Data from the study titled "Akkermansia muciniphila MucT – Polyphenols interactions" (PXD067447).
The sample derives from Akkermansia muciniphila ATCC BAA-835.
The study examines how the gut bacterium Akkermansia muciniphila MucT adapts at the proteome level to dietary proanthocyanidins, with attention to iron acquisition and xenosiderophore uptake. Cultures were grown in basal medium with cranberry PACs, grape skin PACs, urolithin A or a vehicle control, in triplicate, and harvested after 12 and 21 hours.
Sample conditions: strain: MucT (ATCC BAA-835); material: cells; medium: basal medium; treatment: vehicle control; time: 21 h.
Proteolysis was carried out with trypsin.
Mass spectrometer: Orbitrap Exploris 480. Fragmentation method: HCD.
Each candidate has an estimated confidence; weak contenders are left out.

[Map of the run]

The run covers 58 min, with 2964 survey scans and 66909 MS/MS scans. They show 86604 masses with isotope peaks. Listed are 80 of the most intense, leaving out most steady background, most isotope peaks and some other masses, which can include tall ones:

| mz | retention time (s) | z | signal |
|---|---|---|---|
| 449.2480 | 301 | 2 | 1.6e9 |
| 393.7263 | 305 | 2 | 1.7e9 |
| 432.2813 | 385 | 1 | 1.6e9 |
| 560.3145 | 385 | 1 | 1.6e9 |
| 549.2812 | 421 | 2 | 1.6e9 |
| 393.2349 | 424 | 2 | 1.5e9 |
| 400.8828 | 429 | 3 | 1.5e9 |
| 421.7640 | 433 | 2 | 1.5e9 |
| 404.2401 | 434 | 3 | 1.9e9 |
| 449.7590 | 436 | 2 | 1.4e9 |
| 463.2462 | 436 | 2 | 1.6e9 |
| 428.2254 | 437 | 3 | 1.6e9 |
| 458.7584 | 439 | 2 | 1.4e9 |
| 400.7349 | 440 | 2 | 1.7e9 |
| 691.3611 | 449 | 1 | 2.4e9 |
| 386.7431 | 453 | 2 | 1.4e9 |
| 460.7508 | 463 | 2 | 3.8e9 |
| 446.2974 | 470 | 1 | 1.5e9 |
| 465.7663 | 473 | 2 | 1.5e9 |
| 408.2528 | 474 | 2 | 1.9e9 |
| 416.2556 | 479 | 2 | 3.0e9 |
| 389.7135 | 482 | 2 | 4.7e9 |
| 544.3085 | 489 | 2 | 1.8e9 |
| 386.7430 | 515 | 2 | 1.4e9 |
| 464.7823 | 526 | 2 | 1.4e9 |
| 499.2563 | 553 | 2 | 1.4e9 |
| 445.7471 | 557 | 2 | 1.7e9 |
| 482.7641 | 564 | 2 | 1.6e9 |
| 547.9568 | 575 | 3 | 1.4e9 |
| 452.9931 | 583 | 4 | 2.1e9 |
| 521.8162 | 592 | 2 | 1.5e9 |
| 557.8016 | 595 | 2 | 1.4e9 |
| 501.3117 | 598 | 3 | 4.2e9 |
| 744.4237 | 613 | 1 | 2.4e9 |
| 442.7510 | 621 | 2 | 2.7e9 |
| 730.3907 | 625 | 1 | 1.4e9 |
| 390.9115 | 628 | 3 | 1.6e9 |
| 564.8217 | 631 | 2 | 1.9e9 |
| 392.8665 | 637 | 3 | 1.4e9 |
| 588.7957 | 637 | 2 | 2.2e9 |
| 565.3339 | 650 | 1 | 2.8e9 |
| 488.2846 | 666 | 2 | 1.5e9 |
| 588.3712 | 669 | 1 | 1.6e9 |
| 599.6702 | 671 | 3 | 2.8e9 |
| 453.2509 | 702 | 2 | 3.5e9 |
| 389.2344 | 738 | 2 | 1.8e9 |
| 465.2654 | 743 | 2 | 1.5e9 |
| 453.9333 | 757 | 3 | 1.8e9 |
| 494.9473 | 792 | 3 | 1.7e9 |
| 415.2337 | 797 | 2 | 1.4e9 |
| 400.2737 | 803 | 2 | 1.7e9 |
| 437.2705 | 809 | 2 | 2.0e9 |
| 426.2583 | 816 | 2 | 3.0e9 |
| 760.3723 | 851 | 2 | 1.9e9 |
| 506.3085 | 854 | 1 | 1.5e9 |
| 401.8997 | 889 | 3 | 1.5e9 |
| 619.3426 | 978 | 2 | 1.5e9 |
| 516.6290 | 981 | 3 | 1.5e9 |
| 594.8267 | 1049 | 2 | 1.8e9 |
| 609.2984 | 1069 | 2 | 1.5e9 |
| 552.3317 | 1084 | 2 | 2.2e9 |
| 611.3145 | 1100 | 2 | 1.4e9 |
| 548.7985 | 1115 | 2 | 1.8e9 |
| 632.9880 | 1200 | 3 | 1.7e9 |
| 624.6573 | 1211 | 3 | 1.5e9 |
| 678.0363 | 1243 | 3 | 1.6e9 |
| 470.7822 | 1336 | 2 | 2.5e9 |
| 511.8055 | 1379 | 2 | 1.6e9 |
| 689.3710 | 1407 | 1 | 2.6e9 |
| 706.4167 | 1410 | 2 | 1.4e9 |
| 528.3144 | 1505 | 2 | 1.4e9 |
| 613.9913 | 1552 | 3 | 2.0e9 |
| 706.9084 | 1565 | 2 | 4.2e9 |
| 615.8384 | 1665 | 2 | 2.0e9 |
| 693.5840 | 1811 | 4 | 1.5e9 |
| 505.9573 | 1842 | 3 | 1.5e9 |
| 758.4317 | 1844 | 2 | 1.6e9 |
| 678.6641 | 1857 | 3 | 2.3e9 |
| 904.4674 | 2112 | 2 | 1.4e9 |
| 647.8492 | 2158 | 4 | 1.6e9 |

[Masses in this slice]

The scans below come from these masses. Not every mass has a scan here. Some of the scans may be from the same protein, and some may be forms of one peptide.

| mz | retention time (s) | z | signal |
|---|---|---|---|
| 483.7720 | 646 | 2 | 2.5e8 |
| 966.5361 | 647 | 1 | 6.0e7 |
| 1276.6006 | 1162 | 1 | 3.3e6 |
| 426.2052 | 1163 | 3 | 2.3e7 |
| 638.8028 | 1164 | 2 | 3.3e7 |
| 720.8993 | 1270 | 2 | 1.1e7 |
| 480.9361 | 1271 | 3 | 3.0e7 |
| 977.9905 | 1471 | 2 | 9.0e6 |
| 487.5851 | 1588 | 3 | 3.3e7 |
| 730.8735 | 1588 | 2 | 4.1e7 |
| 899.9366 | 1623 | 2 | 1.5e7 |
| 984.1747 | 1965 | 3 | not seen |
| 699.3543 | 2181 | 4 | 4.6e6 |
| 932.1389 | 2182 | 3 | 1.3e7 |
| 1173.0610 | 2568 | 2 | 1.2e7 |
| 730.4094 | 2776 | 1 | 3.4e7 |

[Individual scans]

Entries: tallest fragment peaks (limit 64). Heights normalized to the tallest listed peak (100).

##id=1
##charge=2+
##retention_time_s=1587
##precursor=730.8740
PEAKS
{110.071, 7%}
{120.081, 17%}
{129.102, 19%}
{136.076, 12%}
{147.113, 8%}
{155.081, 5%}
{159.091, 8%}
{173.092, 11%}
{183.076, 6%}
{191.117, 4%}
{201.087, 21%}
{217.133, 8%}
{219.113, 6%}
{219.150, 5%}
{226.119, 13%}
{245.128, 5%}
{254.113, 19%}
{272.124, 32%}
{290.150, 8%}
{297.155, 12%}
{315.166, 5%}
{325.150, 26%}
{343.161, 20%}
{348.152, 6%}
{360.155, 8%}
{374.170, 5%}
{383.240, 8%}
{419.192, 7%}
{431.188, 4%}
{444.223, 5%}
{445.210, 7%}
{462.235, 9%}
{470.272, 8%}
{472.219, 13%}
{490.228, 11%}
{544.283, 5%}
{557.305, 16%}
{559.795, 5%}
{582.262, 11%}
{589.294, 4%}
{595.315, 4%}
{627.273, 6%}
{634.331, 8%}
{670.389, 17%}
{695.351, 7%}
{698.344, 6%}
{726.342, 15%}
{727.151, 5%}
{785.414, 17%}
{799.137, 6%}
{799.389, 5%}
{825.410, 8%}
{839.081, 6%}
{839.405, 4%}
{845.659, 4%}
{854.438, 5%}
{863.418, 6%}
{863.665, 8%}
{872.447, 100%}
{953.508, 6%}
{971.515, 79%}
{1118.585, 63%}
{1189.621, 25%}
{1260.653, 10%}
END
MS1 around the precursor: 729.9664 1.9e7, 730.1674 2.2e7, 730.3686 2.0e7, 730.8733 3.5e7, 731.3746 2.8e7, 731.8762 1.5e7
Putative peptide: EAAAFVSDISSHVK
Estimated confidence: very strong
Alternatives: nothing close
Ion assignments: immonium H 110.071, immonium F 120.081, y1-H2O 129.102, y1 147.113, a2 173.092, b2-H2O 183.076, internal-AF-CO 191.117, b2 201.087, internal-AF 219.113, b3-H2O 254.113, b3 272.124, internal-AAF 290.150, a4 315.166, b4-H2O 325.150, b4 343.161, y3 383.240, a5 462.235, y4 470.272, b5-H2O 472.219, b5 490.228, y5 557.305, y10(2+) 559.795, b6 589.294, y11(2+) 595.315, y6 670.389, y7 785.414, y8-H2O 854.438, y8 872.447, y9-H2O 953.508, y9 971.515, y10 1118.585, y11 1189.621, y12 1260.653

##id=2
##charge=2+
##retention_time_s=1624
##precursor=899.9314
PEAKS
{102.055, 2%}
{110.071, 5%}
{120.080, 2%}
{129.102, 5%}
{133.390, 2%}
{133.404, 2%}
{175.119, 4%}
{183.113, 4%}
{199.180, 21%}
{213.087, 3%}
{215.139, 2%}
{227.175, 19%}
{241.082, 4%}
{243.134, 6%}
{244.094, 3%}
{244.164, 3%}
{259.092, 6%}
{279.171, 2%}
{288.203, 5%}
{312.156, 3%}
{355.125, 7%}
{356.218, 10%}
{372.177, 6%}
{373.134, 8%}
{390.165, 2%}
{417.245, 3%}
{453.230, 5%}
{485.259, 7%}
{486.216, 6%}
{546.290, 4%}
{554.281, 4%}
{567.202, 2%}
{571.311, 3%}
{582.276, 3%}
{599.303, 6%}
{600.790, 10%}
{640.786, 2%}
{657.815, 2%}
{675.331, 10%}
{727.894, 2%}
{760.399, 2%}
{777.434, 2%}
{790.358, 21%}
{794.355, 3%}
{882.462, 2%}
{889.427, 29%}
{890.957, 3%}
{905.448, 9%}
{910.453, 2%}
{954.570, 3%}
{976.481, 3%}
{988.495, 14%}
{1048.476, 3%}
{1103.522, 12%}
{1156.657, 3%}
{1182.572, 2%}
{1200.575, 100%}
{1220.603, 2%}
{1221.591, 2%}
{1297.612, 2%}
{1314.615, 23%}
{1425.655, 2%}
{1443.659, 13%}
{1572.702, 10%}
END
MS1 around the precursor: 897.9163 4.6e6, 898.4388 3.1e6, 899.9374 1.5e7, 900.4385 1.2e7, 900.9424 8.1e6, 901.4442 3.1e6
Putative peptide: ILEENPDVVDEEELR
Estimated confidence: strong
Alternatives: nothing close
Ion assignments: immonium E 102.055, y1 175.119, a2 199.180, internal-PD 213.087, internal-LE-CO 215.139, b2 227.175, internal-EE-H2O 241.082, internal-LE 243.134, internal-EN 244.094, internal-EE 259.092, y2 288.203, internal-PDV 312.156, internal-EEN-H2O 355.125, b3 356.218, internal-LEE 372.177, internal-EEN 373.134, y3 417.245, b4 485.259, internal-LEEN 486.216, y4 546.290, a5 571.311, b5-NH3 582.276, b5 599.303, y10(2+) 600.790, y11(2+) 657.815, y5 675.331, y6 790.358, b7-NH3 794.355, a8 882.462, y7 889.427, b8 910.453, y8 988.495, y9 1103.522, y10-H2O 1182.572, y10 1200.575, y11 1314.615, y12-H2O 1425.655, y12 1443.659, y13 1572.702

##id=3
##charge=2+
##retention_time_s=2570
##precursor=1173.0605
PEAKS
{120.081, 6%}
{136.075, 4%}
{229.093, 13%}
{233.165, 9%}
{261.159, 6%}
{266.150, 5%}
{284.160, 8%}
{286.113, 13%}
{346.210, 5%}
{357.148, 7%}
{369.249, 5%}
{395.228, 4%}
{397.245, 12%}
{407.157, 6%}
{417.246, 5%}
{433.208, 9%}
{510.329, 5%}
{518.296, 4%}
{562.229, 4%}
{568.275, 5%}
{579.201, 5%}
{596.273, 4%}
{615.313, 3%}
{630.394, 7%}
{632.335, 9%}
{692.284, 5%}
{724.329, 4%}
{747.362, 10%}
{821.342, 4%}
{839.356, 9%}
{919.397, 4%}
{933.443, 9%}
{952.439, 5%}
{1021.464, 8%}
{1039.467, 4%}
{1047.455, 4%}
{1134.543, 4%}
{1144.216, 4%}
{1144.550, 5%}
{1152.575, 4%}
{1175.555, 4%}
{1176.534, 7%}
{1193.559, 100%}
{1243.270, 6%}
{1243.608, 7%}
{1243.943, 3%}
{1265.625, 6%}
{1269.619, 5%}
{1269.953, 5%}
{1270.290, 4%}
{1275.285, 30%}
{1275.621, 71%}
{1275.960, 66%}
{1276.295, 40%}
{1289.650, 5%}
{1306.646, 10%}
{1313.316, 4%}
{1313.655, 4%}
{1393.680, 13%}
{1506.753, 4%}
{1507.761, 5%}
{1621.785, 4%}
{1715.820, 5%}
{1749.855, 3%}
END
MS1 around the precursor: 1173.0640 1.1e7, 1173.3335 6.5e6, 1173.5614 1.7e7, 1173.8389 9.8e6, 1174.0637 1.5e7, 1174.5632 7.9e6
Putative peptide: FLGDYGADLSIPYWDNTAAQK
Estimated confidence: very strong
Alternatives: nothing close
Ion assignments: immonium F 120.081, immonium Y 136.075, a2 233.165, b2 261.159, y3 346.210, internal-DYGA 407.157, y4 417.246, b4 433.208, y5 518.296, internal-PYWD 562.229, a5 568.275, b5 596.273, y6-NH3 615.313, y6 632.335, b7 724.329, y7 747.362, b8-H2O 821.342, b8 839.356, y8 933.443, b9 952.439, b10-H2O 1021.464, b10 1039.467, b11-H2O 1134.543, y10-H2O 1175.555, y10-NH3 1176.534, y10 1193.559, y11 1306.646, y12 1393.680, y13 1506.753, y13 M+1 1507.761, y14 1621.785, y16 1749.855

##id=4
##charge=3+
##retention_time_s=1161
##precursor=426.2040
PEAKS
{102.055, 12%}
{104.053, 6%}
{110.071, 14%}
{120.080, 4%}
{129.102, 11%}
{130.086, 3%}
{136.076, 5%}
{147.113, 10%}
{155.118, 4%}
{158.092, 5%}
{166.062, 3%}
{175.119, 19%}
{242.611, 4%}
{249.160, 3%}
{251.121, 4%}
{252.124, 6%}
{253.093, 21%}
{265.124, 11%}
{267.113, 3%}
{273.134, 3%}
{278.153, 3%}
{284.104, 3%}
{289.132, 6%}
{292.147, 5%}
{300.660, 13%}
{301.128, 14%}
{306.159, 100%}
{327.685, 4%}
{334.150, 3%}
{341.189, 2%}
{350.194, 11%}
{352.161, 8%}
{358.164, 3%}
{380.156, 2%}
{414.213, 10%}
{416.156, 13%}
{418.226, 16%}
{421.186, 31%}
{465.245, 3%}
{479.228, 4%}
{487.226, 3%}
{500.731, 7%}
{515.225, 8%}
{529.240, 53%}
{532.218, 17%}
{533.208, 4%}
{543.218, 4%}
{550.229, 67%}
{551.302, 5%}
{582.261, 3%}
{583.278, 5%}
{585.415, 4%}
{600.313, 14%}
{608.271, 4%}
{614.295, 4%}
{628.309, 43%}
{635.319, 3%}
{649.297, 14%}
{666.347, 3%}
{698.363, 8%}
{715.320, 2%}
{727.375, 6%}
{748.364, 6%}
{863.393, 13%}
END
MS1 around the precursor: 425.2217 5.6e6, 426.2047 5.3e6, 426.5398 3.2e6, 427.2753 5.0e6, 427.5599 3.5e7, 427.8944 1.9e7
Putative peptide: LYHDVVEDMR
Estimated confidence: very strong
Alternatives: nothing close
Ion assignments: immonium E 102.055, immonium M 104.053, immonium H 110.071, immonium Y 136.076, y1-NH3 158.092, y1 175.119, a2 249.160, internal-HD 253.093, b4(2+) 265.124, internal-YH-CO 273.134, y2-NH3 289.132, internal-YH 301.128, y2 306.159, internal-HDV 352.161, b3 414.213, internal-YHD 416.156, y3 421.186, y8(2+) 500.731, internal-YHDV 515.225, b4 529.240, y4-H2O 532.218, y4-NH3 533.208, y4 550.229, y9(2+) 582.261, a5 600.313, b5 628.309, y5 649.297, b6 727.375, y6 748.364, y7 863.393

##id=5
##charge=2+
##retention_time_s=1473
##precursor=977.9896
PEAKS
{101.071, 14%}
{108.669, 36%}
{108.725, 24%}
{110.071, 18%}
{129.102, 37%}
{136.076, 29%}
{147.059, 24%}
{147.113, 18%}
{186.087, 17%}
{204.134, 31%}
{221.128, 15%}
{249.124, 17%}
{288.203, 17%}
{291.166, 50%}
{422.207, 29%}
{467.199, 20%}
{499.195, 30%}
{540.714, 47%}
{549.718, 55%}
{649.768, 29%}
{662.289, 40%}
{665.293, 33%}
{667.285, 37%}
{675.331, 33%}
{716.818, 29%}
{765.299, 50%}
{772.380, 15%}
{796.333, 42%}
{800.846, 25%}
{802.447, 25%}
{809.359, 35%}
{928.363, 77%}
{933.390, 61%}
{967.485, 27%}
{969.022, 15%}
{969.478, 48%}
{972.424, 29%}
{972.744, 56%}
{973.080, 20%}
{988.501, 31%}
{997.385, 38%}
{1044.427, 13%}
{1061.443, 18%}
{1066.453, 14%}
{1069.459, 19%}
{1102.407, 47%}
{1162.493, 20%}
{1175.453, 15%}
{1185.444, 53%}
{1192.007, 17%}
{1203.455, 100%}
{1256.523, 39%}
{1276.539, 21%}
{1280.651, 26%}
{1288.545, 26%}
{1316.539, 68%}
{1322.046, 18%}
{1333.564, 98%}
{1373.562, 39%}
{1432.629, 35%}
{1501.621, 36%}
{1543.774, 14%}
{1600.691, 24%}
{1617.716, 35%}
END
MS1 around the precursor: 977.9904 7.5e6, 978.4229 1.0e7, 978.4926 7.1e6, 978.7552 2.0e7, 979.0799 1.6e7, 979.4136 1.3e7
Compared with scan 2, the neutral mass is about 156.12 Da heavier. Shared peaks include that scan's y2, y5 and y8.
Putative peptide: RILEENPDVVDEEELR
Estimated confidence: weak
Alternatives: nothing close
Ion assignments: y2 288.203, y5 675.331, b8 967.485, prec-NH3(2+) 969.478, y8 988.501, b11 1280.651

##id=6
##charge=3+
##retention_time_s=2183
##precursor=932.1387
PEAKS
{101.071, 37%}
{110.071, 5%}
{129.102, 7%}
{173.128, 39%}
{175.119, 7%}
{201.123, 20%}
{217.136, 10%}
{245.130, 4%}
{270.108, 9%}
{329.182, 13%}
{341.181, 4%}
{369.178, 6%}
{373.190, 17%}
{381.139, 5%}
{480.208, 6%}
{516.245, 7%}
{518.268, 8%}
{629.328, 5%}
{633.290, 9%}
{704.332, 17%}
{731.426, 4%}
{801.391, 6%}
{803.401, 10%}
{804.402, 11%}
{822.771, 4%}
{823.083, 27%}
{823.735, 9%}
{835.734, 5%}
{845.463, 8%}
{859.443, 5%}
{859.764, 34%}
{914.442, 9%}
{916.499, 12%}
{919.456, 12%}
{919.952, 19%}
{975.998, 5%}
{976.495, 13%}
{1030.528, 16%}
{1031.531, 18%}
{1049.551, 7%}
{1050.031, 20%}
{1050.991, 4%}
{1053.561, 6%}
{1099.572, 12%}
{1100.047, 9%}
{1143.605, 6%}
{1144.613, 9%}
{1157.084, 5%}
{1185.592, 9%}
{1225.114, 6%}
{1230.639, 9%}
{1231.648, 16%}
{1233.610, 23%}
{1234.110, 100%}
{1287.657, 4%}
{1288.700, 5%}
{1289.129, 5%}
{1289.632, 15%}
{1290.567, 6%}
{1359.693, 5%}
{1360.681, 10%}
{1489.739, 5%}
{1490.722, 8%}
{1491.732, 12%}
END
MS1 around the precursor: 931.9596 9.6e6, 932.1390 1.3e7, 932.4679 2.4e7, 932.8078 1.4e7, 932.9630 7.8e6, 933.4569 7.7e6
Putative peptide: TVQPGDVFIGYKSDSFHANGWSLIR
Estimated confidence: strong
Alternatives: nothing close
Ion assignments: immonium Q 101.071, immonium H 110.071, a2 173.128, y1 175.119, b2 201.123, internal-PGD 270.108, b3 329.182, internal-PGDV 369.178, internal-PGDVF 516.245, internal-PGDVFI 629.328, y6 731.426, y7 845.463, y8 916.499, y16(2+) 919.456, y16(2+) M+1 919.952, y17(2+) 975.998, y9 1053.561, y22-NH3(2+) 1225.114, y22(2+) 1233.610, y11 1287.657, y23-NH3(2+) 1289.129, b14-NH3 1490.722, b14-NH3 M+1 1491.732
Probable co-eluting peptide: MIQMESLVQVADNTGAR, 2+, precursor 931.96. Ions: b2 245.130, b3 373.190, y5 518.268, y7 704.332, y8 803.401, y10 1030.528, y11 1143.605, y12 1230.639, y13 1359.693

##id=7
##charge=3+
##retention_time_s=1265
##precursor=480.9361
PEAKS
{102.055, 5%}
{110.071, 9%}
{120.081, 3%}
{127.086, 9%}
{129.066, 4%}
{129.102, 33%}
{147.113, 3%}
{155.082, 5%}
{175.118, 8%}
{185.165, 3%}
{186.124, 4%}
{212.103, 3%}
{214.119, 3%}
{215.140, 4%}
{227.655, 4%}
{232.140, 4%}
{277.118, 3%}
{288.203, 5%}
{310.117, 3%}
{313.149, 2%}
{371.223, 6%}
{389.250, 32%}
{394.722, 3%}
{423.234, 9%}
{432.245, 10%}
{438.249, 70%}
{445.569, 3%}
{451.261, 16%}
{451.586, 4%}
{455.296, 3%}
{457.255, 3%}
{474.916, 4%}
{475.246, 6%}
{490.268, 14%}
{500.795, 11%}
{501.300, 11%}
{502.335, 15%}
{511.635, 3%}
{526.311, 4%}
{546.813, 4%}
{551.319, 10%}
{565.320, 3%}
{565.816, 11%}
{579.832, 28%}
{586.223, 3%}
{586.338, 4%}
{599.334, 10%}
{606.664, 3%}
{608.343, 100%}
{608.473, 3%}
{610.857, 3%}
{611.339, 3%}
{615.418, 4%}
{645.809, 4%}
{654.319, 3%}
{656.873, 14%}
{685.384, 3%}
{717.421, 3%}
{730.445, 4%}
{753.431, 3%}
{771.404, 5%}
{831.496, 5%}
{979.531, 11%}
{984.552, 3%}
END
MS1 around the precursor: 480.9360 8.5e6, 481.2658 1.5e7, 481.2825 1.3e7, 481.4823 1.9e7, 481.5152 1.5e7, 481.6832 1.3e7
Putative peptide: AGPGGTVIGTLREGR
Estimated confidence: very strong
Alternatives: nothing close
Ion assignments: immonium E 102.055, b2 129.066, y1 175.118, internal-GPG 212.103, y2 232.140, internal-PGGT 313.149, y7(2+) 394.722, y13(3+) 438.249, y8(2+) 451.261, y14(3+) 457.255, y9(2+) 500.795, y9(2+) M+1 501.300, y10(2+) 551.319, y11(2+) 579.832, y12-H2O(2+) 599.334, y12(2+) 608.343, y13(2+) 656.873, y14(2+) 685.384, y7-NH3 771.404
Probable co-eluting peptide: NNEKSKDFKTDILTIR, 4+, precursor 481.27. Ions: y2 288.203, y3 389.250, y4 502.335, y5 615.418, y6 730.445, y7 831.496

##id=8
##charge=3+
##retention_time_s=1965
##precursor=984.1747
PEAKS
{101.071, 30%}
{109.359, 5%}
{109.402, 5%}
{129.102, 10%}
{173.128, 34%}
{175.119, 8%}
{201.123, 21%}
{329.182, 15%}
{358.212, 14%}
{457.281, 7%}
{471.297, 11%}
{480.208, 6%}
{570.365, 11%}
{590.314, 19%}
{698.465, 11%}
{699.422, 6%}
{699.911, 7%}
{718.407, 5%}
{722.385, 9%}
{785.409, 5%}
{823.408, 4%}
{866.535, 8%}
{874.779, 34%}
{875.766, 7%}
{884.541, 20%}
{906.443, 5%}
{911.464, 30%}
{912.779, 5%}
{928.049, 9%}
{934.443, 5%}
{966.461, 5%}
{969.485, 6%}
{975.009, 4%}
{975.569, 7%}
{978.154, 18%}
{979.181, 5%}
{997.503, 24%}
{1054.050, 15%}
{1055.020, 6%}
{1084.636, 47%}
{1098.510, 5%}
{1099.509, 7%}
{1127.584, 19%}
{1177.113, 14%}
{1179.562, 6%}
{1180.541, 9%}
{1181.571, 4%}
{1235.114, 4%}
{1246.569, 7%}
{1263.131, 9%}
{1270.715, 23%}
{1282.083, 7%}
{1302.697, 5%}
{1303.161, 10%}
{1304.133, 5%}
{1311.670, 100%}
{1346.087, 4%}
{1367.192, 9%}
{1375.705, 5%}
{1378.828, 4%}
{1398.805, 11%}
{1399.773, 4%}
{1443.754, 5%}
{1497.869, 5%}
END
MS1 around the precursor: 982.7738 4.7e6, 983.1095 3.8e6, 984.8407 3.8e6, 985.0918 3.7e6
Relative to scan 6, the neutral mass is about 156.11 Da heavier. Recurring here: scan 6's b2, b3 and y1. Moved by the same mass, divided by the ion's charge: scan 6's y11 to 1443.754 (y12 here), y16(2+) to 997.503 (y17(2+) here), y17(2+) to 1054.050 (y18(2+) here), y22(2+) to 1311.670 (y23(2+) here).
Putative peptide: TVQPGDVFIGYKSDSFHANGWSLIRR
Estimated confidence: strong
Alternatives: nothing close
Ion assignments: immonium Q 101.071, a2 173.128, y1 175.119, b2 201.123, b3 329.182, y12(2+) 722.385, y14(2+) 823.408, y23(3+) 874.779, b18-H2O(2+) 966.461, prec-H2O(3+) 978.154, y17(2+) 997.503, y18(2+) 1054.050, y19(2+) 1127.584, y20(2+) 1177.113, y22(2+) 1263.131, y23-NH3(2+) 1303.161, y23(2+) 1311.670, y24-NH3(2+) 1367.192, y24(2+) 1375.705, y12 1443.754
Probable co-eluting peptide: IPFIVKWPGVIKPGTTSK, 2+, precursor 984.59. Ions: b3 358.212, b4 471.297, b5 570.365, y6 590.314, b6 698.465, y7 718.407, b7 884.541, y11 1084.636, y12 1270.715, y13 1398.805

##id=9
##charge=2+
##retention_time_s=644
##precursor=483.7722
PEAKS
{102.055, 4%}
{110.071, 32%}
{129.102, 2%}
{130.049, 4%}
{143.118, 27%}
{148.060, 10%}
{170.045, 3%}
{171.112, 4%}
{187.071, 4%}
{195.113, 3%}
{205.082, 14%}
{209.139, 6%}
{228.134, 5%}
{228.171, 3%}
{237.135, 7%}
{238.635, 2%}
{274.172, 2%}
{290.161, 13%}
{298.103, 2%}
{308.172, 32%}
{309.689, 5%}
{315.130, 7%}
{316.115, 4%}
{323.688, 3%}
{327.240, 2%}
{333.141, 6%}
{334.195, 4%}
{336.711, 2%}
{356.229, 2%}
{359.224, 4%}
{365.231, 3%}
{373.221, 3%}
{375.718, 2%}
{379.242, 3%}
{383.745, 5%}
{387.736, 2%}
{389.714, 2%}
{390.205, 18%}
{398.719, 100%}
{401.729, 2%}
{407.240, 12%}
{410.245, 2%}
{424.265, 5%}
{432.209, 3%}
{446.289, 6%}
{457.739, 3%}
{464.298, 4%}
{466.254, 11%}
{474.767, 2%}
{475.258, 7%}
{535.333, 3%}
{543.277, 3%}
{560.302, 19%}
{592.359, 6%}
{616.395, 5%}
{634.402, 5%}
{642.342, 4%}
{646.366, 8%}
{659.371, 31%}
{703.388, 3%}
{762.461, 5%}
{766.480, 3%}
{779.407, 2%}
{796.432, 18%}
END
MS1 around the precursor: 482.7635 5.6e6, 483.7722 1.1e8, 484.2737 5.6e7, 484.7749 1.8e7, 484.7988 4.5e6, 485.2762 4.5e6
Putative peptide: GIHVKVQGE
Estimated confidence: very strong
Alternatives: nothing close
Ion assignments: immonium E 102.055, immonium H 110.071, y1-H2O 130.049, a2 143.118, y1 148.060, b2 171.112, y2-H2O 187.071, y2 205.082, internal-HV-CO 209.139, internal-VQ 228.134, internal-VK 228.171, internal-HV 237.135, b3-H2O 290.161, b3 308.172, y3-H2O 315.130, y3-NH3 316.115, internal-VKV 327.240, y3 333.141, internal-KVQ 356.229, internal-HVK 365.231, b7-NH3(2+) 373.221, a4 379.242, y7-H2O(2+) 389.714, y7-NH3(2+) 390.205, y7(2+) 398.719, b8-NH3(2+) 401.729, b4 407.240, b8(2+) 410.245, y4 432.209, internal-HVKV 464.298, prec-H2O(2+) 474.767, prec-NH3(2+) 475.258, b5 535.333, y5-NH3 543.277, y5 560.302, b6-H2O 616.395, b6 634.402, y6-NH3 642.342, y6 659.371, b7 762.461, y7-NH3 779.407, y7 796.432

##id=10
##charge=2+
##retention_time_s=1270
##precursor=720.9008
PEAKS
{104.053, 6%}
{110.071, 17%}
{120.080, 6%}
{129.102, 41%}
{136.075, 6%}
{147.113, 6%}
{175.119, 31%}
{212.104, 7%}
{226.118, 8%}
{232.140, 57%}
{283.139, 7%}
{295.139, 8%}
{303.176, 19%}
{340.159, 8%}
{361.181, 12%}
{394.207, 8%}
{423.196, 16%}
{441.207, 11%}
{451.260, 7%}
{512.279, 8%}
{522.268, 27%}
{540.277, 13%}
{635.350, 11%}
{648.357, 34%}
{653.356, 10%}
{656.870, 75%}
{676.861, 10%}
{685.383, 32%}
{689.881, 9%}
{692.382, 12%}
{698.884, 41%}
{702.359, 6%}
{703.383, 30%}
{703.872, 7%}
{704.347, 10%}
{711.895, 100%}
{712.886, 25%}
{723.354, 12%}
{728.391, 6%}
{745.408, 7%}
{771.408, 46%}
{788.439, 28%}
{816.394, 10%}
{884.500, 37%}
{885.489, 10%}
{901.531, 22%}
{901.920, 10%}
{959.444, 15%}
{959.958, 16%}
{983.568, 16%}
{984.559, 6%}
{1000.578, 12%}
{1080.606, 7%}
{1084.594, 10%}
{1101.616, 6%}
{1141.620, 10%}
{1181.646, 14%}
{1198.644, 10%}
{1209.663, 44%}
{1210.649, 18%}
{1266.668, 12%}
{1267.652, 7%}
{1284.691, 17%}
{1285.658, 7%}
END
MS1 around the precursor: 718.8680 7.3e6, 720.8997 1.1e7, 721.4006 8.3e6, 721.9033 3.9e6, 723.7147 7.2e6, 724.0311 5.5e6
Same neutral mass as scan 7, in a different charge state and at about the same time. Shared peaks include scan 7's y1, y2, y8(2+), y13(2+) and y14(2+).
Putative peptide: AGPGGTVIGTLREGR
Estimated confidence: very strong
Alternatives: nothing close
Ion assignments: y1 175.119, internal-GPG 212.104, b3 226.118, y2 232.140, b4 283.139, b5 340.159, y3 361.181, b6-H2O 423.196, b6 441.207, y8(2+) 451.260, a7 512.279, b7-H2O 522.268, b7 540.277, b8-H2O 635.350, y13-NH3(2+) 648.357, b8 653.356, y13(2+) 656.870, y14-NH3(2+) 676.861, y14(2+) 685.383, b9-H2O 692.382, prec-H2O(2+) 711.895, y7-NH3 771.408, y7 788.439, y8-NH3 884.500, y8 901.531, y9-NH3 983.568, y9 1000.578, b12 1080.606, y10-NH3 1084.594, y10 1101.616, y11-NH3 1141.620, y12-NH3 1198.644, b13 1209.663, b14 1266.668

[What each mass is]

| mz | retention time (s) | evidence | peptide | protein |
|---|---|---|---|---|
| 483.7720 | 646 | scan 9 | GIHVKVQGE | Phosphoribosylformylglycinamidine cyclo-ligase (B2UNI3) |
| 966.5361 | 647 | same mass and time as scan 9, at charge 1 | GIHVKVQGE | Phosphoribosylformylglycinamidine cyclo-ligase (B2UNI3) |
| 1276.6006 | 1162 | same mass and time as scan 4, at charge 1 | LYHDVVEDMR | Phosphoribosylformylglycinamidine cyclo-ligase (B2UNI3) |
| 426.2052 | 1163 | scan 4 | LYHDVVEDMR | Phosphoribosylformylglycinamidine cyclo-ligase (B2UNI3) |
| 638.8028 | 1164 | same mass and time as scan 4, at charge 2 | LYHDVVEDMR | Phosphoribosylformylglycinamidine cyclo-ligase (B2UNI3) |
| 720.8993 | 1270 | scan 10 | AGPGGTVIGTLREGR | Phosphoribosylformylglycinamidine cyclo-ligase (B2UNI3) |
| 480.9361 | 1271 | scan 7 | AGPGGTVIGTLREGR | Phosphoribosylformylglycinamidine cyclo-ligase (B2UNI3) |
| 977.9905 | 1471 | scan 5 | RILEENPDVVDEEELR (uncertain) | Phosphoribosylformylglycinamidine cyclo-ligase (B2UNI3), if the peptide is right |
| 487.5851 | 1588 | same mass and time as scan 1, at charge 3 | EAAAFVSDISSHVK | Phosphoribosylformylglycinamidine cyclo-ligase (B2UNI3) |
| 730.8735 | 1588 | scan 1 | EAAAFVSDISSHVK | Phosphoribosylformylglycinamidine cyclo-ligase (B2UNI3) |
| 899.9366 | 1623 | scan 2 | ILEENPDVVDEEELR | Phosphoribosylformylglycinamidine cyclo-ligase (B2UNI3) |
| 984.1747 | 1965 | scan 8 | TVQPGDVFIGYKSDSFHANGWSLIRR | Phosphoribosylformylglycinamidine cyclo-ligase (B2UNI3) |
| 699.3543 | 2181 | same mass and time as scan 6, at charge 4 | TVQPGDVFIGYKSDSFHANGWSLIR | Phosphoribosylformylglycinamidine cyclo-ligase (B2UNI3) |
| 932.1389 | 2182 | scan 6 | TVQPGDVFIGYKSDSFHANGWSLIR | Phosphoribosylformylglycinamidine cyclo-ligase (B2UNI3) |
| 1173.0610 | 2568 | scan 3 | FLGDYGADLSIPYWDNTAAQK | Phosphoribosylformylglycinamidine cyclo-ligase (B2UNI3) |
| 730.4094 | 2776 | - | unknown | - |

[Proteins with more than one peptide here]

- Scans 1, 2, 3, 4, 6, 7, 8, 9 and 10: 8 peptides of Phosphoribosylformylglycinamidine cyclo-ligase (Amuc_0457, B2UNI3). These scans cover residues 16-29, 174-214, 222-231, 255-275 and 310-333 of its 333 residues. Scan 5 may belong here too.